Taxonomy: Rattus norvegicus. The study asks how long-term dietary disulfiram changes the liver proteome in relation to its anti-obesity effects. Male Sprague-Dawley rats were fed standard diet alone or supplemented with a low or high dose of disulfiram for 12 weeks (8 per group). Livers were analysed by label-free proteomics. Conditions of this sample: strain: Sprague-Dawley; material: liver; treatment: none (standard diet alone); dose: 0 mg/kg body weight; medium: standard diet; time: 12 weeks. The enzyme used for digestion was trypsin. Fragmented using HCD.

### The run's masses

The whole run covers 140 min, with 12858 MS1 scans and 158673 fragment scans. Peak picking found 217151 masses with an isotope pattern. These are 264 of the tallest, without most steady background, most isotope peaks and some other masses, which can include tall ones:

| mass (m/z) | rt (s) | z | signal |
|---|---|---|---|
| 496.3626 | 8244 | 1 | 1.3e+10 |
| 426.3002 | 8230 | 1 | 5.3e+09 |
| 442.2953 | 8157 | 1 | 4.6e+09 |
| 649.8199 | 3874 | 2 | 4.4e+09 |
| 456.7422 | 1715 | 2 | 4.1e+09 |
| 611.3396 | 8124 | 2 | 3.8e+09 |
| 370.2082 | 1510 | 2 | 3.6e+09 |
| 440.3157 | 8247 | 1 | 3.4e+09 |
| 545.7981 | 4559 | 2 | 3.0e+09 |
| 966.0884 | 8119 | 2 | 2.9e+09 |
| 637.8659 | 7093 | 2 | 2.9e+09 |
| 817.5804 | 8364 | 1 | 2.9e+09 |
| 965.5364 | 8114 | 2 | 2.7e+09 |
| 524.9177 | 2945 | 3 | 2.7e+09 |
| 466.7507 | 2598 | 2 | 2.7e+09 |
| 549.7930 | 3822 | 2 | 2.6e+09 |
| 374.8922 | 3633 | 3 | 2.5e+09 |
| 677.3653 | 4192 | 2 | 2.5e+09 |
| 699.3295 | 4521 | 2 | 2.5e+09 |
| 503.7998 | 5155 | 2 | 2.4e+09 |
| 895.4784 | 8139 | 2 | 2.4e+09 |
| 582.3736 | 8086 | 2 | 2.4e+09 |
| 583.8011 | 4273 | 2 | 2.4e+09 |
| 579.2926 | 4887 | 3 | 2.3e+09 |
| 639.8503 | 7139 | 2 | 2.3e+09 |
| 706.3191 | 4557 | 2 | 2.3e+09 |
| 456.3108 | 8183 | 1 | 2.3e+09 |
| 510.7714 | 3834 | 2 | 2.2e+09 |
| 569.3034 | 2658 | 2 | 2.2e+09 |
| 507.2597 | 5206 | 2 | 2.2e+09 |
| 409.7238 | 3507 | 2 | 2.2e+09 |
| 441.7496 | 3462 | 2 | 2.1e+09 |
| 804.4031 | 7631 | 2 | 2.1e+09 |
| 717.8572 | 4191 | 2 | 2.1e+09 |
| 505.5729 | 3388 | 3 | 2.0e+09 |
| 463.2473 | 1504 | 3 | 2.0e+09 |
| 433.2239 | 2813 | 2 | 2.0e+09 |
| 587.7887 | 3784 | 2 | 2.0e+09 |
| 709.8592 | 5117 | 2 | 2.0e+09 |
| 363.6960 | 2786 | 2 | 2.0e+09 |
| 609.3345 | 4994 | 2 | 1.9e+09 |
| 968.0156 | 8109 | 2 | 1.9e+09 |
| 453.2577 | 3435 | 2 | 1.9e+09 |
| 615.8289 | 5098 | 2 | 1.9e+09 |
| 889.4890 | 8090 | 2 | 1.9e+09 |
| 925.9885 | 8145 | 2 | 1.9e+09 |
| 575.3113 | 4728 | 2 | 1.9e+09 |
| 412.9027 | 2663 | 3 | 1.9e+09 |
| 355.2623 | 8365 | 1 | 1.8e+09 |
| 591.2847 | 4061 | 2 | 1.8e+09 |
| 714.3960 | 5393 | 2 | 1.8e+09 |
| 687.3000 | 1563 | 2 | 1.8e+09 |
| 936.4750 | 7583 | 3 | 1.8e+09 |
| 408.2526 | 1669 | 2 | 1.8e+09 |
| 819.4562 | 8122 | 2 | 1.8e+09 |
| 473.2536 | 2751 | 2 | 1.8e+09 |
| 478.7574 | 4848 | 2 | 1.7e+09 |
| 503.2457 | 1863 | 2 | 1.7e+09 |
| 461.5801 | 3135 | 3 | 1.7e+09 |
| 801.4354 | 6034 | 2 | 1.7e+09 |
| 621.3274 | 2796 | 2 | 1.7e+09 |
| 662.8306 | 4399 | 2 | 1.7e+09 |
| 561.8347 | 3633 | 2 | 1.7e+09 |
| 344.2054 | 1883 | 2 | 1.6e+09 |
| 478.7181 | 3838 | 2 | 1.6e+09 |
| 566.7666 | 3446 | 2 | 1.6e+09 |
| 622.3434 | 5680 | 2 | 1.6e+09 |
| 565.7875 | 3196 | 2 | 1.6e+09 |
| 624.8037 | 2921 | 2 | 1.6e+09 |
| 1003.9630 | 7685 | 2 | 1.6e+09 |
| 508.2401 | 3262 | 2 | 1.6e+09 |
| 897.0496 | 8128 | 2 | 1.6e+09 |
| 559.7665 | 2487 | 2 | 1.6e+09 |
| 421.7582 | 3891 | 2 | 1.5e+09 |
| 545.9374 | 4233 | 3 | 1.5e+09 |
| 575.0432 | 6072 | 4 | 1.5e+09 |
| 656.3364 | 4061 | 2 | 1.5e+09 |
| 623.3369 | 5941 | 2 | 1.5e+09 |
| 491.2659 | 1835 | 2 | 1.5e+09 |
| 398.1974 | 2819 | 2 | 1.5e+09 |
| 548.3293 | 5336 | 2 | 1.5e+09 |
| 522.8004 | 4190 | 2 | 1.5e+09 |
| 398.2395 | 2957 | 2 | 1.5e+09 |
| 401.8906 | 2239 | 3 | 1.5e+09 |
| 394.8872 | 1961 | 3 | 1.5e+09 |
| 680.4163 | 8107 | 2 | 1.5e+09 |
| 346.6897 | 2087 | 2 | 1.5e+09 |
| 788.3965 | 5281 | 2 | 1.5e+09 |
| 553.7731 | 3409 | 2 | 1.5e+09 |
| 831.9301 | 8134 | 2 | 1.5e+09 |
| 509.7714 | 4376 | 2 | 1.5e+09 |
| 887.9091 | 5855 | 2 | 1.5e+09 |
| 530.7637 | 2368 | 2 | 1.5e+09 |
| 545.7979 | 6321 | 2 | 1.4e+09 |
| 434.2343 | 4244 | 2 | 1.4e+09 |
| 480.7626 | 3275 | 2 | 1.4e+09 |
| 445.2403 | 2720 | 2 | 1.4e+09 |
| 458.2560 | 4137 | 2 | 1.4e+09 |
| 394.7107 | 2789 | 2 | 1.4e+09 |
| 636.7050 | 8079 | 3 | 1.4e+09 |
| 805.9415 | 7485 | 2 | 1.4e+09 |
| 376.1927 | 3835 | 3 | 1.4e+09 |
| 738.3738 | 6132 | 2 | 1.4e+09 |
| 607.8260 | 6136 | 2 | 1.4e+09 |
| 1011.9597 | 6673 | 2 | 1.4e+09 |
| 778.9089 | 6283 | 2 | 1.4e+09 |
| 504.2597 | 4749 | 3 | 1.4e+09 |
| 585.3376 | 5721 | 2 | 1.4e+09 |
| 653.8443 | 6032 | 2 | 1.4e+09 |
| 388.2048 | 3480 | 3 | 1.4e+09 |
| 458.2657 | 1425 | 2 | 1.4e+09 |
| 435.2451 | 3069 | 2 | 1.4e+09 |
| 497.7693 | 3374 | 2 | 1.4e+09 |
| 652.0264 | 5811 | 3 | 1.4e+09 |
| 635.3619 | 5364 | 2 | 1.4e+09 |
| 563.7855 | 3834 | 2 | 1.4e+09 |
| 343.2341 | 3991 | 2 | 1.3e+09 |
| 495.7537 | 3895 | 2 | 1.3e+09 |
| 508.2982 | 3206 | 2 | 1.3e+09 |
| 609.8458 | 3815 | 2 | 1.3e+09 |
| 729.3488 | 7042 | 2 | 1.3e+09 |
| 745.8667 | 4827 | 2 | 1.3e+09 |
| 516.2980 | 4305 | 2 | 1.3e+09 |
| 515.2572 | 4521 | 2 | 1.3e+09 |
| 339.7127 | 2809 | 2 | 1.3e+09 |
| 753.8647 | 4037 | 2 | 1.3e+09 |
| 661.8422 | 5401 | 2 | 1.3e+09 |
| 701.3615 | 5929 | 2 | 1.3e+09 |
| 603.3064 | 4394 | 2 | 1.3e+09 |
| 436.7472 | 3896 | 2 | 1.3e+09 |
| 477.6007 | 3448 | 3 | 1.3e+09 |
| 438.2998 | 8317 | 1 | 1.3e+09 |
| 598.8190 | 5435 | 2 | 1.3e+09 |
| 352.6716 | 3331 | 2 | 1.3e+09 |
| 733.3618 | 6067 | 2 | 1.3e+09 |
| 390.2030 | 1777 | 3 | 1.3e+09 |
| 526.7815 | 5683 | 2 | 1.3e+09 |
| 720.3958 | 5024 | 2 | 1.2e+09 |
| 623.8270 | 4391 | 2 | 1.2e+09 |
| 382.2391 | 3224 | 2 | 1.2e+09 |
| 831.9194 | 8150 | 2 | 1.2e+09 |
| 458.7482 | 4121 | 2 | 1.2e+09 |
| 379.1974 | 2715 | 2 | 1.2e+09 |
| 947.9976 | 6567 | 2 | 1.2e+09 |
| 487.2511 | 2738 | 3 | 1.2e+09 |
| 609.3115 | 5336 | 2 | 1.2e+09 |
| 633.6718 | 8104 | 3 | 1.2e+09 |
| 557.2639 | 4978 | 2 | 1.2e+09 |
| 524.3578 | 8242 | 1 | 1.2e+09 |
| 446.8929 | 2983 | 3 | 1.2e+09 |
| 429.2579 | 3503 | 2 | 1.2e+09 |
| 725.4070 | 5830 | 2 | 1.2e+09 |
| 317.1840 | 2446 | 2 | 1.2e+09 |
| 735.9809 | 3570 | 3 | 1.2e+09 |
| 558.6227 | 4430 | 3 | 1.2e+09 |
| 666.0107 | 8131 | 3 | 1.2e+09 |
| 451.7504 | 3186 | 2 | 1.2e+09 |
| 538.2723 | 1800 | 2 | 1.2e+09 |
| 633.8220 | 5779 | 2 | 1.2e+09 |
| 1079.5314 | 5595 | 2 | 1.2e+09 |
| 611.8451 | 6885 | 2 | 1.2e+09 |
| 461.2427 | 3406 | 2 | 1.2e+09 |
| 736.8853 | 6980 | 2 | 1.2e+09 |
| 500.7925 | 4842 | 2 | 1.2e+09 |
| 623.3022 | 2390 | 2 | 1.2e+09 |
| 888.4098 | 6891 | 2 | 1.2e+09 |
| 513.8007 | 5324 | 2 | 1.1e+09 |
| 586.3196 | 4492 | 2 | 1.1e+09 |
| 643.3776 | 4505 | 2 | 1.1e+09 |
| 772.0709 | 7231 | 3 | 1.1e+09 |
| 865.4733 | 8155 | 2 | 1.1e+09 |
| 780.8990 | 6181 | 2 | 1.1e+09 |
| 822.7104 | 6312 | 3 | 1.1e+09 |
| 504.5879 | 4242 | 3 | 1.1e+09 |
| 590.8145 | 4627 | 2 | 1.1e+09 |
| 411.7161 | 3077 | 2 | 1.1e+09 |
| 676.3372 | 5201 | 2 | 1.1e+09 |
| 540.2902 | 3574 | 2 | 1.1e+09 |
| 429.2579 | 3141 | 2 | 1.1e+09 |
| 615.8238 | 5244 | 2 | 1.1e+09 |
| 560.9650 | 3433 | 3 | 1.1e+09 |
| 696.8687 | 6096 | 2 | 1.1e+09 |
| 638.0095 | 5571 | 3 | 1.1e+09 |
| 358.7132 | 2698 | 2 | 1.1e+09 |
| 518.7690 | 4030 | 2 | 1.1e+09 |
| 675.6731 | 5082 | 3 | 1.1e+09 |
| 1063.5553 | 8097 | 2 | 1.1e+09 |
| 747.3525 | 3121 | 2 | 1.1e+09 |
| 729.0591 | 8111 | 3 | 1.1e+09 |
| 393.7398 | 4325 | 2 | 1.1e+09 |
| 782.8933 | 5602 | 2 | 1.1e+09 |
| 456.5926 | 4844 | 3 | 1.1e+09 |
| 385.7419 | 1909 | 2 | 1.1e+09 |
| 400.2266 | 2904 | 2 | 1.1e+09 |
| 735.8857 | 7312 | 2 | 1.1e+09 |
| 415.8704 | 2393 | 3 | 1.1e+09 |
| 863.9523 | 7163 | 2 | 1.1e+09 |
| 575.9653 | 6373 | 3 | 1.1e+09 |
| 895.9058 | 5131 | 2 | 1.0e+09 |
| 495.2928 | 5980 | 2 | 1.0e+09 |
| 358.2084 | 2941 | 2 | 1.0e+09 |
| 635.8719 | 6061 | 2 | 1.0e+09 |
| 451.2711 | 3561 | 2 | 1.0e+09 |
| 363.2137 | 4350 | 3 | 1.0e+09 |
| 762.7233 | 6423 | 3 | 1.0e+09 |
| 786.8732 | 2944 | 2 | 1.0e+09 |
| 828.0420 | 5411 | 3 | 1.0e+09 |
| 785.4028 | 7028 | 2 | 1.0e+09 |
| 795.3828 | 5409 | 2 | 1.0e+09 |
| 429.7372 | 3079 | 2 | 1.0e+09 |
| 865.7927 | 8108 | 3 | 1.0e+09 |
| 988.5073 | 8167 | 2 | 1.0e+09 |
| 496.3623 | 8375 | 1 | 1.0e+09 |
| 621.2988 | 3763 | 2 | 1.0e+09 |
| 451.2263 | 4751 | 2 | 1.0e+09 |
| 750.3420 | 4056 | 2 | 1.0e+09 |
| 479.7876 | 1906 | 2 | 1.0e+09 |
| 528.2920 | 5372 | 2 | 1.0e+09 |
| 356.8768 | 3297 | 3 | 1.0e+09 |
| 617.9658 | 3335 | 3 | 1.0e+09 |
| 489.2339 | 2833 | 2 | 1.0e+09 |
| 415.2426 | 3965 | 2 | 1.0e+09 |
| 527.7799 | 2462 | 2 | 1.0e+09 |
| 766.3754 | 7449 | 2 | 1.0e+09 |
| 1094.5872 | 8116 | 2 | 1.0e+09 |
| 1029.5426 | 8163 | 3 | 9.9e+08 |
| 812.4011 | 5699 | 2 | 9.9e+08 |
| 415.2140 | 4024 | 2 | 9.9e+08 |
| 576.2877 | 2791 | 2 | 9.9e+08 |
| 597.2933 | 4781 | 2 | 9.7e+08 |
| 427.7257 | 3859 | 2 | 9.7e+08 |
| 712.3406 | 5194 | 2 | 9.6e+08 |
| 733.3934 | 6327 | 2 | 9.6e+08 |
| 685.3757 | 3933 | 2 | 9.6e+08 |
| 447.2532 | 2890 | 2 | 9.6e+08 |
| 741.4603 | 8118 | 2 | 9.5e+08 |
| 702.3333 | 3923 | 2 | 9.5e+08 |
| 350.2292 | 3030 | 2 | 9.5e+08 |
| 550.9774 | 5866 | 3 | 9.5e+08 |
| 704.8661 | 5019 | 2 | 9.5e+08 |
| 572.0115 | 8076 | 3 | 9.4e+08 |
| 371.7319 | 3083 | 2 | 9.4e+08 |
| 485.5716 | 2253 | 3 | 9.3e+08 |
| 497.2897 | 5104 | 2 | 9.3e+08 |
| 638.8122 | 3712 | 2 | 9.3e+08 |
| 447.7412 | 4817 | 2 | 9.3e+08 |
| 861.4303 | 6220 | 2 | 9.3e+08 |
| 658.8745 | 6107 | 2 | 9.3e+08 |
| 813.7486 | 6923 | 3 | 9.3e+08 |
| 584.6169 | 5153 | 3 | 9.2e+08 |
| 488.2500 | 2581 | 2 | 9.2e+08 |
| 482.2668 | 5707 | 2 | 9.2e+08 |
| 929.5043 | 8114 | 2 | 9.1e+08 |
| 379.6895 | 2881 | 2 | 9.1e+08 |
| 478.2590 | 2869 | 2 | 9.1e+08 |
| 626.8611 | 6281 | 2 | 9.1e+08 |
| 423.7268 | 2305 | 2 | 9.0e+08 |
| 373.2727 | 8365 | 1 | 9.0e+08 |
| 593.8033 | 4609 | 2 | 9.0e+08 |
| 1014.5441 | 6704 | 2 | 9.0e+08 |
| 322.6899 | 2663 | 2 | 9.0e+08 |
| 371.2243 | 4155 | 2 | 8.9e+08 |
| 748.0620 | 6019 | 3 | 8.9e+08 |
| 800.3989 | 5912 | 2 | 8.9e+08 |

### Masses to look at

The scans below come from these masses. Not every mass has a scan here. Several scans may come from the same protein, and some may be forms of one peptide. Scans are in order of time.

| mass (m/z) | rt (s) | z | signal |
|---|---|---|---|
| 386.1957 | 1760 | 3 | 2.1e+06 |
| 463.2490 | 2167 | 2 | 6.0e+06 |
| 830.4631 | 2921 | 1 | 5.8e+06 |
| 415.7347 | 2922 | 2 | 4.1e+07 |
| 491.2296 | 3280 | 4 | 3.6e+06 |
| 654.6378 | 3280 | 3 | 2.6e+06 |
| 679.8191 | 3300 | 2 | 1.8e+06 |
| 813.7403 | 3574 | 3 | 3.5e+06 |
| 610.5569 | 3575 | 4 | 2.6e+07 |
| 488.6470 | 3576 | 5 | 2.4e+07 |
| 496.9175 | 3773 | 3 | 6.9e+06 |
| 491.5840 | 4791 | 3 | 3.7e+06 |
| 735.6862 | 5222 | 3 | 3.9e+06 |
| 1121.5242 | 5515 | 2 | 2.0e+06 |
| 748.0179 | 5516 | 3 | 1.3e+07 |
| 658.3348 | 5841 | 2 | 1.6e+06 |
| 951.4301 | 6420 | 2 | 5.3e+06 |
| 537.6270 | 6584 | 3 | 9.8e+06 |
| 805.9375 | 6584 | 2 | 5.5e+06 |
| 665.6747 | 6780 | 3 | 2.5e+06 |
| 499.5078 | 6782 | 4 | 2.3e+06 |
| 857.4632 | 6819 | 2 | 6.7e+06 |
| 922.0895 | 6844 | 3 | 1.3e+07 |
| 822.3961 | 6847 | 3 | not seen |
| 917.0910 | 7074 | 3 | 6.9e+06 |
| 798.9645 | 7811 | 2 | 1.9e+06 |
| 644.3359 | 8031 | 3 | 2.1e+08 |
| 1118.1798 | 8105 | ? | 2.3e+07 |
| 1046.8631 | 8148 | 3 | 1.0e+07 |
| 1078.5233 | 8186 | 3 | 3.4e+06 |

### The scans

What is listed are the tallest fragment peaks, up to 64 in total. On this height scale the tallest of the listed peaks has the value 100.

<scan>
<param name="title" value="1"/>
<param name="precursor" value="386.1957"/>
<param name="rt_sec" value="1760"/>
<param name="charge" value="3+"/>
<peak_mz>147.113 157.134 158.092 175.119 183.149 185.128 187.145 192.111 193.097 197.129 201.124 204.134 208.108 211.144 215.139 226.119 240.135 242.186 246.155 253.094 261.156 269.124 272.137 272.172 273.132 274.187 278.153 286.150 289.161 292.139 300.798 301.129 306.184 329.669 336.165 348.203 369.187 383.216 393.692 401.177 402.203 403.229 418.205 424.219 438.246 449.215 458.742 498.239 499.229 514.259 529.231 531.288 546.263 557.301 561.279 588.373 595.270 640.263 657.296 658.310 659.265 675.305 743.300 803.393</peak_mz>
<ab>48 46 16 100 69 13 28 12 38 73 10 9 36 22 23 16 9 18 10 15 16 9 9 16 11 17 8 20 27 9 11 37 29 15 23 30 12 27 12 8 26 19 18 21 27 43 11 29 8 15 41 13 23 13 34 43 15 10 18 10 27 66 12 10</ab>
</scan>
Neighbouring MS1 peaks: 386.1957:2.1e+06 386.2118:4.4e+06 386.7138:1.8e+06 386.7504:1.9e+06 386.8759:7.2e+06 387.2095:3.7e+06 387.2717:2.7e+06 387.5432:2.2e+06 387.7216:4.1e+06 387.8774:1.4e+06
Fragment matches:
158.09	y1-NH3
175.12	y1
269.12	b2-NH3
272.14	y2-H2O
286.15	b2
401.18	b3
403.23	y3
514.26	y9 2+
529.23	b5
531.29	y4
Potential peptides:
  ERN(deam)AGPQIDR (prob. 95%)

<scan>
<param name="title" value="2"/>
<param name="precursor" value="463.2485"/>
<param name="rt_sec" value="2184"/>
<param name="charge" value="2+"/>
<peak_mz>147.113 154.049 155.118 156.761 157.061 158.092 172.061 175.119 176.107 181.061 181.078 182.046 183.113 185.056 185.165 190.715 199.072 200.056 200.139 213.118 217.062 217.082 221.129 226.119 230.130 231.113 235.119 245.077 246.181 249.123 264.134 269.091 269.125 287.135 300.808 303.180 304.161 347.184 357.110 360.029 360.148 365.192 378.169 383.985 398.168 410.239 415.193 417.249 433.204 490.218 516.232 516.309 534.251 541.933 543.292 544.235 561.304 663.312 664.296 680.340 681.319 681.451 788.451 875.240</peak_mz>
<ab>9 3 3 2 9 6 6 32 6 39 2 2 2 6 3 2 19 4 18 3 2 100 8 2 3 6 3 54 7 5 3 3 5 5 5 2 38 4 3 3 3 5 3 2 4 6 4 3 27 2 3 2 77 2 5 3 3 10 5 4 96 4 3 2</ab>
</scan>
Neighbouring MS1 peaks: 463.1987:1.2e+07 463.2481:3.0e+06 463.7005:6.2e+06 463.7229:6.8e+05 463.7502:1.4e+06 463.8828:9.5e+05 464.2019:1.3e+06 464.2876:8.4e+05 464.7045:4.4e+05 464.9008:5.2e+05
Fragment matches: -
Potential peptides: no confident match

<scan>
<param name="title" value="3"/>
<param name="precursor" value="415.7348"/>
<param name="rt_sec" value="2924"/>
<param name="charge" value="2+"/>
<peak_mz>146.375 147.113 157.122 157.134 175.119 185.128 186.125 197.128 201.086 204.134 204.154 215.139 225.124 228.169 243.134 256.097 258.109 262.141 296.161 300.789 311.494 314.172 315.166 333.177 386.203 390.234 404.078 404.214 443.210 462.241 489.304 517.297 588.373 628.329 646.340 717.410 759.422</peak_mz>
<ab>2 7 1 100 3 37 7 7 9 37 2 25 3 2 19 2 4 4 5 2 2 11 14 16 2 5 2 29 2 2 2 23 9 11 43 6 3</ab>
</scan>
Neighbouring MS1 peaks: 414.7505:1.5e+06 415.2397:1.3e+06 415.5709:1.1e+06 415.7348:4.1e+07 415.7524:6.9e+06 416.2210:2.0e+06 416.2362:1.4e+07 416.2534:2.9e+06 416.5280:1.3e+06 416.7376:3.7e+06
Fragment matches:
147.11	y1
157.13	a2
185.13	b2
186.13	y2-H2O
201.09	int AE
204.13	y2
215.14	int LE-CO
225.12	int LE-H2O
243.13	int LE
258.11	int AEG
296.16	b3-H2O
314.17	b3
315.17	y3-H2O
333.18	y3
386.20	y4-H2O
404.21	y4
517.30	y5
628.33	y6-H2O
646.34	y6
759.42	y7
Potential peptides:
  ALEIAEGK (prob. 99%)

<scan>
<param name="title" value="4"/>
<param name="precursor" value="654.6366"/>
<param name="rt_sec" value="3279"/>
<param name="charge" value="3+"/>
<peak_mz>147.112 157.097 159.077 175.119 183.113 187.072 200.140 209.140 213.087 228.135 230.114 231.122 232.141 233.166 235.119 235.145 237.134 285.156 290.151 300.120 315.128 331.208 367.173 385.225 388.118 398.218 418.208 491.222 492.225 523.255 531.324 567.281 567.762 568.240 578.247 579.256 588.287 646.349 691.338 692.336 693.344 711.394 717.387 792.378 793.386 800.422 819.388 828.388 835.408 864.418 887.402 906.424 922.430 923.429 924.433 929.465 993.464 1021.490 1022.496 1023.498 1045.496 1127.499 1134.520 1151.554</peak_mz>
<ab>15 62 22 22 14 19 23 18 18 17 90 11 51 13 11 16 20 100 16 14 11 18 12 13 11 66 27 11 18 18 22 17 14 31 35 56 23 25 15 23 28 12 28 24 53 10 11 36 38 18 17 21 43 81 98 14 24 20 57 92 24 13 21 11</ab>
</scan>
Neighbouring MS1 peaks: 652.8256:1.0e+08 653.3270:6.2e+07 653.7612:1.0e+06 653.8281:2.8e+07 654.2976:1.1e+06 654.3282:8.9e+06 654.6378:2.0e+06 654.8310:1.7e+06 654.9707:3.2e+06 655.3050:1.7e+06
Fragment matches:
213.09	y2-NH3
230.11	y2
233.17	a2
300.12	int DPS
367.17	y3
398.22	b3
418.21	y7 2+
567.76	y10 2+
828.39	b7
835.41	y7
906.42	b16-H2O 2+
1127.50	b10
1134.52	y10
Potential peptides:
  LFHVSEDPSDPNEKHPN (prob. 90%)

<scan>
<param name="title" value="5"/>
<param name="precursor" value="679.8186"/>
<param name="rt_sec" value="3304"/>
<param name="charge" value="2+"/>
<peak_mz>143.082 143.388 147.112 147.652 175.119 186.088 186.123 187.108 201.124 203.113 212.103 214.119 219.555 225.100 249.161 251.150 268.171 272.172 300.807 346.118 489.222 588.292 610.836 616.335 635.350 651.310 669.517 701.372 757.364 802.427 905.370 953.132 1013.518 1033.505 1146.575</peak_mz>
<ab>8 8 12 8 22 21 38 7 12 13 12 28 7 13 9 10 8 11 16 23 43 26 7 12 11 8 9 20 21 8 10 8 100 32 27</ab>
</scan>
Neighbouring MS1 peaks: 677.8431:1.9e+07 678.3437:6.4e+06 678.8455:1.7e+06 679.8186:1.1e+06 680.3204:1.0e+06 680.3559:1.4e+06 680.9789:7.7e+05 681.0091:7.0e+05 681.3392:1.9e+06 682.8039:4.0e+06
Fragment matches:
175.12	y1
186.09	b2
212.10	int PN
272.17	y2
346.12	b3
489.22	y4
588.29	y5
701.37	y6
802.43	y7
1013.52	y9
Potential peptides:
  ANC(cam)PNTLVGC(cam)PR (prob. 99%)

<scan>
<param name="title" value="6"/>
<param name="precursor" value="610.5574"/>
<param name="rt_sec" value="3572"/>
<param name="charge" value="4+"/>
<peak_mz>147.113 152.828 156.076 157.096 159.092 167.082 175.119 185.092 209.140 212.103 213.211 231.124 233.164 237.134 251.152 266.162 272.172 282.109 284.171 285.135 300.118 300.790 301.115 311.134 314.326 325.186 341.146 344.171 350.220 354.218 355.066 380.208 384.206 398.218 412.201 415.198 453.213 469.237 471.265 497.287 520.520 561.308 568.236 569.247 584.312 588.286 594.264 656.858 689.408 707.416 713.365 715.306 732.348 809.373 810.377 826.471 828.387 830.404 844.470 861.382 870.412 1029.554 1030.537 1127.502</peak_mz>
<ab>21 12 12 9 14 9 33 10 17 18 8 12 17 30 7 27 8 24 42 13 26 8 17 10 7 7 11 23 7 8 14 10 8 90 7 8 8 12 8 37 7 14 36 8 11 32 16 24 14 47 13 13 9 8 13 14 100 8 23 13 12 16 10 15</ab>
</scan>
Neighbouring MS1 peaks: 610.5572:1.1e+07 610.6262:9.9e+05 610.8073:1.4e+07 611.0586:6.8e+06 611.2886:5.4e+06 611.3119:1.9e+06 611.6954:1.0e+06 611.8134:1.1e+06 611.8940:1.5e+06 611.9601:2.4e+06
Compared with scan 4, the neutral mass is about 477.31 Da heavier. The peaks in common include that scan's b3, b7 and b10. Shifted by that mass, divided by the ion's charge: scan 4's y2 to 707.42 (y6 here), y3 to 844.47 (y7 here), y7 2+ to 656.86 (y11 2+ here).
Fragment matches:
147.11	y1
157.10	int PS-CO
167.08	int PS-H2O
185.09	int PS
209.14	int HV-CO
212.10	int PN
233.16	a2
237.13	int HV
266.16	y2-H2O
282.11	int DPS-H2O
284.17	y2
285.14	int FH
300.12	int DPS
325.19	int PNL
341.15	int PNE
350.22	int LVH
354.22	y6 2+
380.21	b3-H2O
384.21	int FHV
398.22	b3
469.24	int PNEK
497.29	b4
584.31	b5
656.86	y11 2+
707.42	y6
713.37	b6
810.38	b7-H2O
828.39	b7
844.47	y7
1127.50	b10
Potential peptides:
  LFHVSEDPSDPNEKHPNLVHK (prob. 99%)

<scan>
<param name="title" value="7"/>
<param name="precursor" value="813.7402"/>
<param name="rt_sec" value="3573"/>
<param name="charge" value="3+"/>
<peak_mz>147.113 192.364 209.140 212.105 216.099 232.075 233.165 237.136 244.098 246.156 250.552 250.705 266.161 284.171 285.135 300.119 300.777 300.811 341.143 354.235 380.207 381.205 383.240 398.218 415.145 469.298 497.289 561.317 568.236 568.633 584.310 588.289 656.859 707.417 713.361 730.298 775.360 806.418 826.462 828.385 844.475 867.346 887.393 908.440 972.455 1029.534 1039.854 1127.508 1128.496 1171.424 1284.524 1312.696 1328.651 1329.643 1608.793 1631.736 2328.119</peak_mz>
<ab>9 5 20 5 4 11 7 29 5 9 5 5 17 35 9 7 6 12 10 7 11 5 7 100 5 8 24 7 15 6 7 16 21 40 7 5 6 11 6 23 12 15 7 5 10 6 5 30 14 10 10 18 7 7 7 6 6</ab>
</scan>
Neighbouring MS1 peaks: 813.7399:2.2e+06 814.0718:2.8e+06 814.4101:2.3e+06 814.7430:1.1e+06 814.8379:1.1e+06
The same neutral mass as scan 6, in a different charge state and at about the same time. The peaks in common include that scan's b6, b7, b10, y1, y2, y6, y7 and y11 2+.
Fragment matches:
147.11	y1
209.14	int HV-CO
233.17	a2
237.14	int HV
266.16	y2-H2O
284.17	y2
285.14	int FH
300.12	int DPS
341.14	int PNE
380.21	b3-H2O
383.24	y3
398.22	b3
415.15	int DPSD
497.29	b4
561.32	int PNLVH
584.31	b5
656.86	y11 2+
707.42	y6
713.36	b6
806.42	y14 2+
828.39	b7
844.48	y7
972.46	b17 2+
1127.51	b10
1312.70	y11
Potential peptides:
  LFHVSEDPSDPNEKHPNLVHK (prob. 99%)

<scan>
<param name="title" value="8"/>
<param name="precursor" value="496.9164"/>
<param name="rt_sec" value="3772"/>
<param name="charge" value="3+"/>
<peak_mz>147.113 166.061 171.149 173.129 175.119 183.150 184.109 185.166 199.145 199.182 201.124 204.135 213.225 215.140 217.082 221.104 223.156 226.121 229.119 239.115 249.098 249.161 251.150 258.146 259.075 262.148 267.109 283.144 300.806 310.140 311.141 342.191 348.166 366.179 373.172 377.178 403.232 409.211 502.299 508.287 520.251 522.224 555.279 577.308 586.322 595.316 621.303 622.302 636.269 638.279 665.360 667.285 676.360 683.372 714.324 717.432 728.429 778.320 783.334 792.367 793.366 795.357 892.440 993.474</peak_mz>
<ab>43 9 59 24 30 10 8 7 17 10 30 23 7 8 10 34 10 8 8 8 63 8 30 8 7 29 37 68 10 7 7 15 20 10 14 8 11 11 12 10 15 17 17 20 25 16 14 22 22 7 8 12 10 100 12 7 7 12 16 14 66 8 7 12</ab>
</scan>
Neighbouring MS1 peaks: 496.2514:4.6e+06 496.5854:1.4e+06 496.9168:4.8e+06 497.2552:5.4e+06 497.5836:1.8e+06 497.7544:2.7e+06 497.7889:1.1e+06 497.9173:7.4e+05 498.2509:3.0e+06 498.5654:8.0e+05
Fragment matches:
147.11	y1
204.14	y2
223.16	a2
251.15	b2
508.29	b5
520.25	y5
577.31	b6-H2O
595.32	b6
667.29	y6
778.32	y7-NH3
795.36	y7
Potential peptides:
  HLSLGSVQM(ox)C(cam)GVGK (prob. 99%)

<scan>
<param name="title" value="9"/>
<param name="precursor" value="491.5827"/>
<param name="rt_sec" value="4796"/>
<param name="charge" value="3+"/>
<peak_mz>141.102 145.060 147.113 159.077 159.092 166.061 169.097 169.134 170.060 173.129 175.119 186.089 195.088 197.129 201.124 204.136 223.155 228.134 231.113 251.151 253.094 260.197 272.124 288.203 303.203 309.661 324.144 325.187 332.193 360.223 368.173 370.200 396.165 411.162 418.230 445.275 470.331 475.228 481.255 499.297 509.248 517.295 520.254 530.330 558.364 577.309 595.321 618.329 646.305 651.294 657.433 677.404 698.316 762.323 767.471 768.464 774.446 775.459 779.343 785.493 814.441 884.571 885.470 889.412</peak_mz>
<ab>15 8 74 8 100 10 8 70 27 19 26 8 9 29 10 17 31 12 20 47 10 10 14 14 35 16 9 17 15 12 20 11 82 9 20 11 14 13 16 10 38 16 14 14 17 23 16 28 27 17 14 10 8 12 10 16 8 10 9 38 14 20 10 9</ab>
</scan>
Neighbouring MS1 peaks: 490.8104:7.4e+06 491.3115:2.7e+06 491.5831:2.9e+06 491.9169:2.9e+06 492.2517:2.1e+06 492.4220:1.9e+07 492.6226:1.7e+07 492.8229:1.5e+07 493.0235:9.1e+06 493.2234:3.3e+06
Relative to scan 8, this peptide measures about 16.00 Da lighter. Shared peaks include scan 8's b2, b6, y1, y2 and y5. Shifted by that mass: scan 8's y6 to 651.29, y7 to 779.34.
Fragment matches:
147.11	y1
204.14	y2
223.16	a2
251.15	b2
303.20	y3
360.22	y4
520.25	y5
577.31	b6-H2O
595.32	b6
651.29	y6
762.32	y7-NH3
779.34	y7
Potential peptides:
  HLSLGSVQMC(cam)GVGK (prob. 99%)

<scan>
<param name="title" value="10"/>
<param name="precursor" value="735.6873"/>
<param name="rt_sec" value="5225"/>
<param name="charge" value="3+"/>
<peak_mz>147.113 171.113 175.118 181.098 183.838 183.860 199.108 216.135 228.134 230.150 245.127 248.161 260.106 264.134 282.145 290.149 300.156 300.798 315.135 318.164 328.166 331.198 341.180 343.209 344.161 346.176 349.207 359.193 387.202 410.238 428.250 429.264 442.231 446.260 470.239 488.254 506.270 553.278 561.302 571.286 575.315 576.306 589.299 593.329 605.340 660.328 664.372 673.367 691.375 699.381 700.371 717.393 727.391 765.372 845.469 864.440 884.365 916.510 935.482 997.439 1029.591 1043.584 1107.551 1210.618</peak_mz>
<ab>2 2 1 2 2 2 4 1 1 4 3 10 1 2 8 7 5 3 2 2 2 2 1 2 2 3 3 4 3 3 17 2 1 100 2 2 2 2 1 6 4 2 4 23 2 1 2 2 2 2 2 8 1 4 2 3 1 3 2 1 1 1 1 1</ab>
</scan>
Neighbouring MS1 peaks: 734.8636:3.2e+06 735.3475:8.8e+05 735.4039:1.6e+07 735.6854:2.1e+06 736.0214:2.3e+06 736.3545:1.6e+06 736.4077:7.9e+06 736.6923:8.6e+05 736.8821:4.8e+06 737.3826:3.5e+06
Fragment matches:
175.12	y1
245.13	y4-NH3 2+
282.15	b3-NH3
343.21	y3
506.27	y4
605.34	y5
765.37	y6
864.44	y7
884.37	b8
935.48	y8
997.44	b9
1107.55	y10
Potential peptides:
  ALNM(ox)HDEGITTAAVC(cam)VYPAR (prob. 90%)

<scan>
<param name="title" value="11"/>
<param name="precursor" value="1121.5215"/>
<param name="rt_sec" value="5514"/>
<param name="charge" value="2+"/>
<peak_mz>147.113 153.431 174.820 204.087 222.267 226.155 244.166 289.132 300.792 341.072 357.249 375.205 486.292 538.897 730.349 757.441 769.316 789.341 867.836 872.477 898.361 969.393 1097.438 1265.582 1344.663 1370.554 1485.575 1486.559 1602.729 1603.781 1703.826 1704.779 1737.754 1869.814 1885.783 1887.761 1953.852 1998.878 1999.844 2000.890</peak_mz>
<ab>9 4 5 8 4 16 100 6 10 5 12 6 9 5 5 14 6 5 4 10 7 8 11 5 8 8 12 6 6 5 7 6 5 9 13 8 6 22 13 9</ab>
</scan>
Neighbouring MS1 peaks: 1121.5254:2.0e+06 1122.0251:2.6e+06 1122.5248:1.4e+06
Fragment matches:
147.11	y1
226.16	y2-H2O
244.17	y2
289.13	b2
357.25	y3
486.29	y4
757.44	y7
769.32	b6
872.48	y8
898.36	b7
969.39	b8
1097.44	b9
1344.66	y12
1370.55	b11
1485.58	b12
1703.83	y15
1885.78	b16
1998.88	b17
Potential peptides:
  KC(cam)SYTEEAQC(cam)IDGTIEIPK (prob. 99%)

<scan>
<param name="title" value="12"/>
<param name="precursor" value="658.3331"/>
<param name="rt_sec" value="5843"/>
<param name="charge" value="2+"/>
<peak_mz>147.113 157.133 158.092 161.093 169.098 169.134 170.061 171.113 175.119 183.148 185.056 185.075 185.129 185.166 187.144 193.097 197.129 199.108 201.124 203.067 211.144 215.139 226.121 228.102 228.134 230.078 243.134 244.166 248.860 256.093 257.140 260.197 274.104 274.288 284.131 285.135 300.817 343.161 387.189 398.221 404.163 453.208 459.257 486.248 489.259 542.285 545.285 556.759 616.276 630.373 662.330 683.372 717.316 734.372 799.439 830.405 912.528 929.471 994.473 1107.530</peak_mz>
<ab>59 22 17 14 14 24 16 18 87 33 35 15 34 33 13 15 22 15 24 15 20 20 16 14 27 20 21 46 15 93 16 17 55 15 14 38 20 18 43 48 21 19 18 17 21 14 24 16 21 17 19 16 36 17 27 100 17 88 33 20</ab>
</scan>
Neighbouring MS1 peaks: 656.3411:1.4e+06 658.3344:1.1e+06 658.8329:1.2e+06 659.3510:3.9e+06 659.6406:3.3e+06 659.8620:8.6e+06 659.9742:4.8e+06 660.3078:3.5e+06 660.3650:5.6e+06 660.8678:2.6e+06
Fragment matches:
158.09	y1-NH3
175.12	y1
185.06	b2-H2O
203.07	b2
256.09	b3-H2O
274.10	b3
387.19	b4
453.21	y3
486.25	b5
616.28	y4
717.32	y5
830.41	y6
929.47	y7
Potential peptides:
  DSALVITYYDR (prob. 99%)

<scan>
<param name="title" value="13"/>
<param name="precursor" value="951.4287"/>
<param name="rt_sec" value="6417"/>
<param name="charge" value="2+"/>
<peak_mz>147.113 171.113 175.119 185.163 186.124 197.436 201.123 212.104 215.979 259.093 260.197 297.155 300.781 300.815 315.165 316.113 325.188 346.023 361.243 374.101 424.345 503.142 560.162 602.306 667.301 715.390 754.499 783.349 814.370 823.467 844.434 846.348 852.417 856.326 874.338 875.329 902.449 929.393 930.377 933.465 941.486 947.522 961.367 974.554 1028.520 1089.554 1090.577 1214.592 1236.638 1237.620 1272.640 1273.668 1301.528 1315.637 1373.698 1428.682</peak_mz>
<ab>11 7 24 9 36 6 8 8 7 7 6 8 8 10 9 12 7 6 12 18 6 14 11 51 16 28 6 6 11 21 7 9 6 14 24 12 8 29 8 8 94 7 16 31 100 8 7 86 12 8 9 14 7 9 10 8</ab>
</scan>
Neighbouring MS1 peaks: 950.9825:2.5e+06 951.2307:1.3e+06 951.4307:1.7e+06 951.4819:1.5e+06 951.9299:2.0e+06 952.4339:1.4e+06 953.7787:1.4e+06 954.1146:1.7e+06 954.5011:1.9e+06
Fragment matches:
175.12	y1
186.12	int GK
259.09	int EE
297.16	int EGK-H2O
315.17	int EGK
316.11	int EEG
374.10	b3
503.14	b4
560.16	b5
602.31	y5
715.39	y6
844.43	y7
846.35	a7
856.33	b7-H2O
874.34	b7
941.49	y8
961.37	b8
1028.52	y9
1214.59	y10
Potential peptides:
  C(pyrocam)TEEGKWSPELPVC(cam)AR (prob. 70%)

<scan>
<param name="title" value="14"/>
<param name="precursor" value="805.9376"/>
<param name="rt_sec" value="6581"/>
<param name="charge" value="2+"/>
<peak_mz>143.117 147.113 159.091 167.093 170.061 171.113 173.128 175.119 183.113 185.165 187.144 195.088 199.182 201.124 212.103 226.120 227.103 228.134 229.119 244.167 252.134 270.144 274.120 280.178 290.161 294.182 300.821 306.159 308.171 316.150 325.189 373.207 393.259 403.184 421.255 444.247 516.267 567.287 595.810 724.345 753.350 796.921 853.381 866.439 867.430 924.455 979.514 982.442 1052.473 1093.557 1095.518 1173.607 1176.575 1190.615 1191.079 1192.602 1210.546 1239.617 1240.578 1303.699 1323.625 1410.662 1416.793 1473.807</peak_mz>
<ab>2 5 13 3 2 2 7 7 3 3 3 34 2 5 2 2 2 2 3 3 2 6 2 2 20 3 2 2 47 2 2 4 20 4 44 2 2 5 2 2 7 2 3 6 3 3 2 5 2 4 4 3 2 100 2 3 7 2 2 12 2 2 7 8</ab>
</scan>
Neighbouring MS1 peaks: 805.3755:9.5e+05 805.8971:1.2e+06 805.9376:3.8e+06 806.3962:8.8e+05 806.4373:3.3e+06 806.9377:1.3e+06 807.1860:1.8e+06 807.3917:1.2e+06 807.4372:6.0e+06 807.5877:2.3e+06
Fragment matches:
143.12	int GL-CO
167.09	a2
171.11	int GL
175.12	y1
195.09	b2
212.10	int PN
228.13	int NL
280.18	a3
290.16	b3-H2O
308.17	b3
325.19	int IPN
393.26	a4
421.26	b4
567.29	y5
595.81	y11 2+
753.35	y7
796.92	p-H2O 2+
866.44	y8
979.51	y9
1093.56	y10
1190.62	y11
1303.70	y12
1416.79	y13
1473.81	y14
Potential peptides:
  HGLIPNLLGEGTYAR (prob. 99%)
Probably co-isolated: LSSLDLEEDSEVFK (2+, m/z 805.89): y1 147.11, b2 201.12, y2 294.18, b5 516.27, y6 724.35, y9 1095.52, y10 1210.55, y11 1323.63, y12 1410.66

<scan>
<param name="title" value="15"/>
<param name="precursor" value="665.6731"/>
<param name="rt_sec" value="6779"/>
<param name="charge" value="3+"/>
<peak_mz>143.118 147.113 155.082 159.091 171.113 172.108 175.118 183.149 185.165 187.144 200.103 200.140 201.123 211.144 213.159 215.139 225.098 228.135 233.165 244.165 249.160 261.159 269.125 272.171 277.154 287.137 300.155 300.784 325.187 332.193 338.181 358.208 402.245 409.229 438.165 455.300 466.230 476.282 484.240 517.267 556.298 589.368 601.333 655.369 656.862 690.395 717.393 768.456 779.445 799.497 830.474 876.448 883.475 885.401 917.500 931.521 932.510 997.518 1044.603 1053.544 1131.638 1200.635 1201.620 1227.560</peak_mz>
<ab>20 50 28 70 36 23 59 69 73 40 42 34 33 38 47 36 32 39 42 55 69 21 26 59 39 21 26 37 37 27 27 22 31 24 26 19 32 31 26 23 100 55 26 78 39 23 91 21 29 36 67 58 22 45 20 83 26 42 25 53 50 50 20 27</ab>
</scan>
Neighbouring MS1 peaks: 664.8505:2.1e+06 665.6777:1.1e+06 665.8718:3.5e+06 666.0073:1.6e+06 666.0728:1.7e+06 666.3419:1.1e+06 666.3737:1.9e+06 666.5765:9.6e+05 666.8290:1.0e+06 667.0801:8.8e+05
Fragment matches:
175.12	y1
185.17	a2
213.16	b2
272.17	y2
300.16	int LEG
409.23	y3
556.30	y4
655.37	y5
768.46	y6
883.48	y7
885.40	b8
997.52	y8
1227.56	b11
Potential peptides:
  VLEGHSDFINDLVFHPR (prob. 99%)

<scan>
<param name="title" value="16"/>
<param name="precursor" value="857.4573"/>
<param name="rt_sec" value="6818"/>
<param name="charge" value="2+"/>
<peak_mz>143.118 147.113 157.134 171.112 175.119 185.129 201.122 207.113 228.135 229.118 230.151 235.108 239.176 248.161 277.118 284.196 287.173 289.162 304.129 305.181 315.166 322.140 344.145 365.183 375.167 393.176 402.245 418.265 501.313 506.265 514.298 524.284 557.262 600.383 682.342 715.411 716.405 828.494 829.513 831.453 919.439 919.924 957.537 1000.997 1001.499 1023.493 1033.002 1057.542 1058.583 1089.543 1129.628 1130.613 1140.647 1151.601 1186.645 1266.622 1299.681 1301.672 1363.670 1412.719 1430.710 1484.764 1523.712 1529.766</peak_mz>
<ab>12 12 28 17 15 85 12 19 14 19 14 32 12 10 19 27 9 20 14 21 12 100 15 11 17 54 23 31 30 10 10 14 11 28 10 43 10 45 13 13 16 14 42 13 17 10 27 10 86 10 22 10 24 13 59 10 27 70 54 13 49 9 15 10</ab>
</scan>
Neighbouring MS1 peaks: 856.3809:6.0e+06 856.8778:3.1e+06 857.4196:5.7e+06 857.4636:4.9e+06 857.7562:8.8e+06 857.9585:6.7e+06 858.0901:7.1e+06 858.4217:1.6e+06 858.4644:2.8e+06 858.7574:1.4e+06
Fragment matches:
143.12	int AV-CO
157.13	a2
171.11	int AV
175.12	y1
185.13	b2
201.12	int VE-CO
228.14	int IN
229.12	int VE
284.20	b3
289.16	y2
344.15	int VED
402.25	y3
501.31	y4
600.38	y5
715.41	y6
828.49	y7
957.54	y8
1058.58	y9
1129.63	y10
1186.65	y11
1301.67	y12
1430.71	y13
1529.77	y14
Potential peptides:
  LAVEDGATEIDVVINR (prob. 99%)
Probably co-isolated: SAYALGGLGSGIC(cam)PNKETLM(ox)DLGTK (3+, m/z 857.10): y1 147.11, y2 248.16, y3 305.18, b3 322.14, b4 393.18, y4 418.27, y10 1151.60

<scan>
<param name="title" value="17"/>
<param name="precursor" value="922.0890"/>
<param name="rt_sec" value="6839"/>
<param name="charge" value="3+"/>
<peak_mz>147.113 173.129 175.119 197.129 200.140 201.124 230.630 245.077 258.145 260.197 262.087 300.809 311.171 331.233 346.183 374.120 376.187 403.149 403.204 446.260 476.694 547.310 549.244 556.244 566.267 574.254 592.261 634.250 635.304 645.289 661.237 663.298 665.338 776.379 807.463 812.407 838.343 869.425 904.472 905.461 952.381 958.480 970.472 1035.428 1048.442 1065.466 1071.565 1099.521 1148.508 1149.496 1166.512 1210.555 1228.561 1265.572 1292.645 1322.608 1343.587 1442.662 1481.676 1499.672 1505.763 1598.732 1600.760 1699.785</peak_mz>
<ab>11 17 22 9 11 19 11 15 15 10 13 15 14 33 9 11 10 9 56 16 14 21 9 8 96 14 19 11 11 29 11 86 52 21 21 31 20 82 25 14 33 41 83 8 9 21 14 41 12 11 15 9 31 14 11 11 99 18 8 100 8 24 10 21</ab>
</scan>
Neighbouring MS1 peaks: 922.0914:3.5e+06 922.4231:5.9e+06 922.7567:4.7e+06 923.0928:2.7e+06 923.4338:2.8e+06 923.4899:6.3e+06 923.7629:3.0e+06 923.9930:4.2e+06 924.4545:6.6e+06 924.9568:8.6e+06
Fragment matches:
173.13	int TV-CO
175.12	y1
201.12	int TV
245.08	int DE
258.15	int TVG
262.09	b2
346.18	y3
374.12	int DEE
403.20	y4
476.69	b8 2+
549.24	y5-NH3
566.27	y5
634.25	b5
663.30	y12-H2O 2+
665.34	y6
812.41	y7
838.34	b7
869.43	y8
952.38	b8
970.47	y9
1048.44	b9-NH3
1065.47	b9
1099.52	y10
1148.51	b10-H2O
1149.50	b10-NH3
1166.51	b10
1210.56	y11-H2O
1228.56	y11
1265.57	b11
1322.61	b12
1343.59	y12
1442.66	y13
1481.68	y14-H2O
1499.67	y14
1598.73	y15
1699.79	y16
Potential peptides:
  NM(ox)KDEGFNITVGVDEETGFVYGGNR (prob. 99%)

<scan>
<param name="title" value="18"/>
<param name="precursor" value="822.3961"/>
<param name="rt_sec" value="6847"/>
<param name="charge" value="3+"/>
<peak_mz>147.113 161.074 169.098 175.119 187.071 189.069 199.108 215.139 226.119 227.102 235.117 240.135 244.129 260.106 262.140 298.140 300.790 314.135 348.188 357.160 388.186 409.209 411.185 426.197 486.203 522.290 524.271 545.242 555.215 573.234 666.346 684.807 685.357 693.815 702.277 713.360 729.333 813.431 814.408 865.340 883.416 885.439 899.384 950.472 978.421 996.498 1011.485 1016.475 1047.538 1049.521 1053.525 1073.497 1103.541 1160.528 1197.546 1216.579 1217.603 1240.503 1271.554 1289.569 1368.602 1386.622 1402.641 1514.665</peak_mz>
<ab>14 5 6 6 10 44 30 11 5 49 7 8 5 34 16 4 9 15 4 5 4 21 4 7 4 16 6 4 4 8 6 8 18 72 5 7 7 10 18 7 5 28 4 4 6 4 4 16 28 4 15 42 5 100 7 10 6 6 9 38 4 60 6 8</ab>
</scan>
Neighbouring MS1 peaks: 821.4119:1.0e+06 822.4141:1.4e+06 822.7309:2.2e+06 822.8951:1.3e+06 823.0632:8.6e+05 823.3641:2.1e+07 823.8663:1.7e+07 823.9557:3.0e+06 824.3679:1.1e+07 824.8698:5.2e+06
Fragment matches:
175.12	y1
240.14	b2-H2O
524.27	y9 2+
666.35	y6
813.43	y7
950.47	y8
978.42	b18-H2O 2+
1047.54	y9
Potential peptides:
  EKEQC(cam)C(cam)ASLAAGLPHFSSGLFR (prob. 60%)
Probably co-isolated: MGAPESGMAEYLFDK (2+, m/z 823.36): y1 147.11, b2 189.07, b3 260.11, y2 262.14, b4 357.16, y3 409.21, b5 486.20, y4 522.29, b6 573.23, y5 685.36, y7 885.44, y8 1016.48, y9 1073.50, y10 1160.53, y11 1289.57, y12 1386.62

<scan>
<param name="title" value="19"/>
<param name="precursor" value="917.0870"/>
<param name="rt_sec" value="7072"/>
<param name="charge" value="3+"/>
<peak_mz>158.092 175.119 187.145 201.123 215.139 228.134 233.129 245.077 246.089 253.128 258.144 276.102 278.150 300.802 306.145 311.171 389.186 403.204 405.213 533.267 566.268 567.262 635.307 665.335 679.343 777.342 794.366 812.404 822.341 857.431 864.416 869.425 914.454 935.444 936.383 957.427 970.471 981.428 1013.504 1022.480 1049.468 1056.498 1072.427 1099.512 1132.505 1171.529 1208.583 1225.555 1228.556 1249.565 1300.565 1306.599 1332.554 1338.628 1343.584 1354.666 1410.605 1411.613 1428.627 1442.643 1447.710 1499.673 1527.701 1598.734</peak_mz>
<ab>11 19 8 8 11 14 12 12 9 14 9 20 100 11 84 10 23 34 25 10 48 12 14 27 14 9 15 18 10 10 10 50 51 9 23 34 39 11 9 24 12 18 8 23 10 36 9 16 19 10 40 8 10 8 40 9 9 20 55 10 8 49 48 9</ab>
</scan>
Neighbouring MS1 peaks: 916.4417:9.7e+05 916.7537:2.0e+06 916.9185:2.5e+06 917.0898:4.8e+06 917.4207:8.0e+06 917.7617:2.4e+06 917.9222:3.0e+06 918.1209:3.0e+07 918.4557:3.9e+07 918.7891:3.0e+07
Fragment matches:
158.09	y1-NH3
175.12	y1
246.09	b2
258.14	int TVG
306.15	int TGF
403.20	y4
405.21	int TGFV
566.27	y5
665.34	y6
812.40	y7
822.34	b7
869.43	y8
936.38	b8
970.47	y9
1049.47	b9
1099.51	y10
1132.51	b10-H2O
1228.56	y11
1306.60	b12
1343.58	y12
1442.64	y13
1499.67	y14
1598.73	y15
Potential peptides:
  NMKDEGFNITVGVDEETGFVYGGNR isolated at M+1 (prob. 99%)

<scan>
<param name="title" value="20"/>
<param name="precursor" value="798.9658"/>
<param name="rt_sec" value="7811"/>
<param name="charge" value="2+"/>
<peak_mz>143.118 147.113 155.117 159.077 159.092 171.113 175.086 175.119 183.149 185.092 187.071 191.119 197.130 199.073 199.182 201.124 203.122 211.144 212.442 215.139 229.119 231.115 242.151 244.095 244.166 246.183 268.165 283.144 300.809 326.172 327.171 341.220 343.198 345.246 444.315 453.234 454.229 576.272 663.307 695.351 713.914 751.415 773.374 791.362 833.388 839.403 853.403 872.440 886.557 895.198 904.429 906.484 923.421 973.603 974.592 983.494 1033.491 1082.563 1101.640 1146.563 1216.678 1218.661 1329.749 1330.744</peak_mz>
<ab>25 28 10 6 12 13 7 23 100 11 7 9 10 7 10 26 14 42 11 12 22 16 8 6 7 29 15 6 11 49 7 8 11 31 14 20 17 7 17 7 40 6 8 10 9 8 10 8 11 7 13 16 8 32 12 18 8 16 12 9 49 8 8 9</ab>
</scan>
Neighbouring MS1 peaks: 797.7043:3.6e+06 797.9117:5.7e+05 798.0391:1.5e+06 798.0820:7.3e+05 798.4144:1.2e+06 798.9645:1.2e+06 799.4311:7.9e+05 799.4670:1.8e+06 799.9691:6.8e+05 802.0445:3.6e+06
Fragment matches:
143.12	a2
147.11	y1
171.11	b2
246.18	y2
268.17	b3
326.17	int PLD
345.25	y3
444.32	y4
454.23	int PLDQ
713.91	y13 2+
886.56	y8
973.60	y9
1101.64	y10
1216.68	y11
1329.75	y12
1330.74	y12 iso1
Potential peptides:
  GIPLDQSSELLVVVK (prob. 99%)

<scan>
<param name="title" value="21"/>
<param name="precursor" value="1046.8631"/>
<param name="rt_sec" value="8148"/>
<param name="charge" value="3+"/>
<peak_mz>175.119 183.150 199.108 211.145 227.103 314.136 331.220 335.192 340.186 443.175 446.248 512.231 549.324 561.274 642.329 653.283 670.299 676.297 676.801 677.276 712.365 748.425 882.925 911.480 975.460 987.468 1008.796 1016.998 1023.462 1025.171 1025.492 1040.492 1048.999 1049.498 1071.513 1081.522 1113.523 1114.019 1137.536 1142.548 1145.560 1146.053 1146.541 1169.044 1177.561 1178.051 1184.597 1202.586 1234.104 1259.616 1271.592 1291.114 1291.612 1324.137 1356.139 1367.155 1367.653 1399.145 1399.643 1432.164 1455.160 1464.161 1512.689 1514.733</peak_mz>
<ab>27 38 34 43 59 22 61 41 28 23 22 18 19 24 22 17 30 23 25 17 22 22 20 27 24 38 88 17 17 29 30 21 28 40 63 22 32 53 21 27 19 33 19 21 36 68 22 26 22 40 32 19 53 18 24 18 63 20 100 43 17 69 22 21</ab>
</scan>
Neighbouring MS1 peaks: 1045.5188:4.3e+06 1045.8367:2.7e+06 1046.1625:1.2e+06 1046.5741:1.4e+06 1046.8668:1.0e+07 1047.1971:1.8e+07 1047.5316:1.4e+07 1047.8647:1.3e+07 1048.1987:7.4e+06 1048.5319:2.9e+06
Fragment matches:
335.19	y3
549.32	y5
748.43	y7
911.48	y8
1071.51	b10
1142.55	y10
1184.60	b11
1271.59	y11
1291.61	y24-NH3 2+
Potential peptides:
  LAINQGMEVDLVTGLAIEEAC(cam)YAQTISTK (prob. 90%)

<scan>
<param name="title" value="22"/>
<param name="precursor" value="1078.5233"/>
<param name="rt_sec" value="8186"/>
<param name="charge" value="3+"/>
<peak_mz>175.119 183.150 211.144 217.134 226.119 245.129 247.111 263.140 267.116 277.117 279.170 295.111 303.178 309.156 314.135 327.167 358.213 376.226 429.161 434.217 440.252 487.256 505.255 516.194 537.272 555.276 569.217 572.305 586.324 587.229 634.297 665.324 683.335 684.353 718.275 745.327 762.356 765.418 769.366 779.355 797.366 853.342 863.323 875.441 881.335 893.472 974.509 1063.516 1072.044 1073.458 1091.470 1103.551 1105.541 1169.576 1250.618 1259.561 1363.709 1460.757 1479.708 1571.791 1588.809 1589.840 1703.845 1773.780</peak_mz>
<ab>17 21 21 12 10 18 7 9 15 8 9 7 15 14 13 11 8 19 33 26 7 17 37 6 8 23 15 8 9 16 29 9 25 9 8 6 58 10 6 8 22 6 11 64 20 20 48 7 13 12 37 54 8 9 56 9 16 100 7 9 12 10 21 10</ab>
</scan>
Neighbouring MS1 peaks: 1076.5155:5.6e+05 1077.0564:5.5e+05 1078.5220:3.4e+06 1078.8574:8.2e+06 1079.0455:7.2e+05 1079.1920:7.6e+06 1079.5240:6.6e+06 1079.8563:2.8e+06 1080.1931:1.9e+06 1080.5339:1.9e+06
Fragment matches:
175.12	y1
183.15	int PL-CO
211.14	int PL
226.12	int QP
267.12	a2
277.12	int FE
295.11	b2
303.18	y2
314.14	int PTD
327.17	int PAGT
358.21	int PLF
429.16	int PTDD
434.22	y3
440.25	int PAGTL
487.26	int PLFE
505.26	y4
516.19	int PTDDS
555.28	int PAGTLD
586.32	int PLFEV
587.23	int PTDDSA
634.30	y5
745.33	y6-NH3
762.36	y6
853.34	a8
863.32	b8-H2O
875.44	y7
881.34	b8
974.51	y8
1072.04	y19 2+
1073.46	b10-H2O
1091.47	b10
1103.55	y9
1250.62	y10
1259.56	b12
1363.71	y11
1460.76	y12
1571.79	y13-NH3
1588.81	y13
1703.85	y14
Potential peptides:
  MYPTDDSAPLPAGTLDQPLFEVIQEAMQR (prob. 99%)

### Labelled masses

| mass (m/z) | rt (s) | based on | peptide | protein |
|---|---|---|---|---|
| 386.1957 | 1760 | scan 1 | ERN(deam)AGPQIDR | Agl |
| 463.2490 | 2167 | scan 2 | unknown | - |
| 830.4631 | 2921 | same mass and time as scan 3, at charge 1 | ALEIAEGK | Agl |
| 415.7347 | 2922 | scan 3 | ALEIAEGK | Agl |
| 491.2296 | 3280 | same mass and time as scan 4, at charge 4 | LFHVSEDPSDPNEKHPN | Agl |
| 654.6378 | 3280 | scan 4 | LFHVSEDPSDPNEKHPN | Agl |
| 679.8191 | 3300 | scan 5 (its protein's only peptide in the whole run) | ANC(cam)PNTLVGC(cam)PR | Spink1l (rests on one peptide) |
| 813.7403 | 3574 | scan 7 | LFHVSEDPSDPNEKHPNLVHK | Agl |
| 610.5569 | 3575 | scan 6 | LFHVSEDPSDPNEKHPNLVHK | Agl |
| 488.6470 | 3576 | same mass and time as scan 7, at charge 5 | LFHVSEDPSDPNEKHPNLVHK | Agl |
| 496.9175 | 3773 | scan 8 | HLSLGSVQM(ox)C(cam)GVGK | Agl |
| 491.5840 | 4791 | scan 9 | HLSLGSVQMC(cam)GVGK | Agl |
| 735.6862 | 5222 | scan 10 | ALNM(ox)HDEGITTAAVC(cam)VYPAR | Dera |
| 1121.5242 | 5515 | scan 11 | KC(cam)SYTEEAQC(cam)IDGTIEIPK | Apoh |
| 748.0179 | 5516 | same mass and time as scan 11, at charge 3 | KC(cam)SYTEEAQC(cam)IDGTIEIPK | Apoh |
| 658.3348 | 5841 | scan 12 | DSALVITYYDR | Zpr1 |
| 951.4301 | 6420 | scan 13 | C(pyrocam)TEEGKWSPELPVC(cam)AR (uncertain) | Apoh, if the peptide is right |
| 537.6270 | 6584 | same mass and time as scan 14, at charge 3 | HGLIPNLLGEGTYAR | Agl |
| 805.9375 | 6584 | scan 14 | HGLIPNLLGEGTYAR | Agl |
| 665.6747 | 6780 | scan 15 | VLEGHSDFINDLVFHPR | Nup37 |
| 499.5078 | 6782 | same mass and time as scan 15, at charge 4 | VLEGHSDFINDLVFHPR | Nup37 |
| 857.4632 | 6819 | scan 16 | LAVEDGATEIDVVINR | Dera |
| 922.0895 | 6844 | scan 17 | NM(ox)KDEGFNITVGVDEETGFVYGGNR | Agl |
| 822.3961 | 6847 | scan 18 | EKEQC(cam)C(cam)ASLAAGLPHFSSGLFR (uncertain) | Agl, if the peptide is right |
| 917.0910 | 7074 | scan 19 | NMKDEGFNITVGVDEETGFVYGGNR isolated at M+1 | Agl |
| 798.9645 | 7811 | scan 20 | GIPLDQSSELLVVVK | Dysf |
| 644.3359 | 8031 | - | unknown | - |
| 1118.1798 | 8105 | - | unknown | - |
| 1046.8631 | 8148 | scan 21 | LAINQGMEVDLVTGLAIEEAC(cam)YAQTISTK | Auh |
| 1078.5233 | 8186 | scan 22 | MYPTDDSAPLPAGTLDQPLFEVIQEAMQR | Agl |

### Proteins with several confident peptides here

- Scans 1, 3, 4, 6, 7, 8, 9, 14, 17, 19 and 22: 8 peptides of Glycogen debranching enzyme (Agl, A6HVA9). These scans cover residues 1039-1052, 1133-1147, 1182-1210, 1219-1253, 1338-1358 and 1400-1407 of its 1532 residues. Scan 18 may belong here too.
- Scans 10 and 16: 2 peptides of deoxyribose-phosphate aldolase (Dera, F1M1H0). These scans cover residues 86-105 and 145-160 of its 318 residues.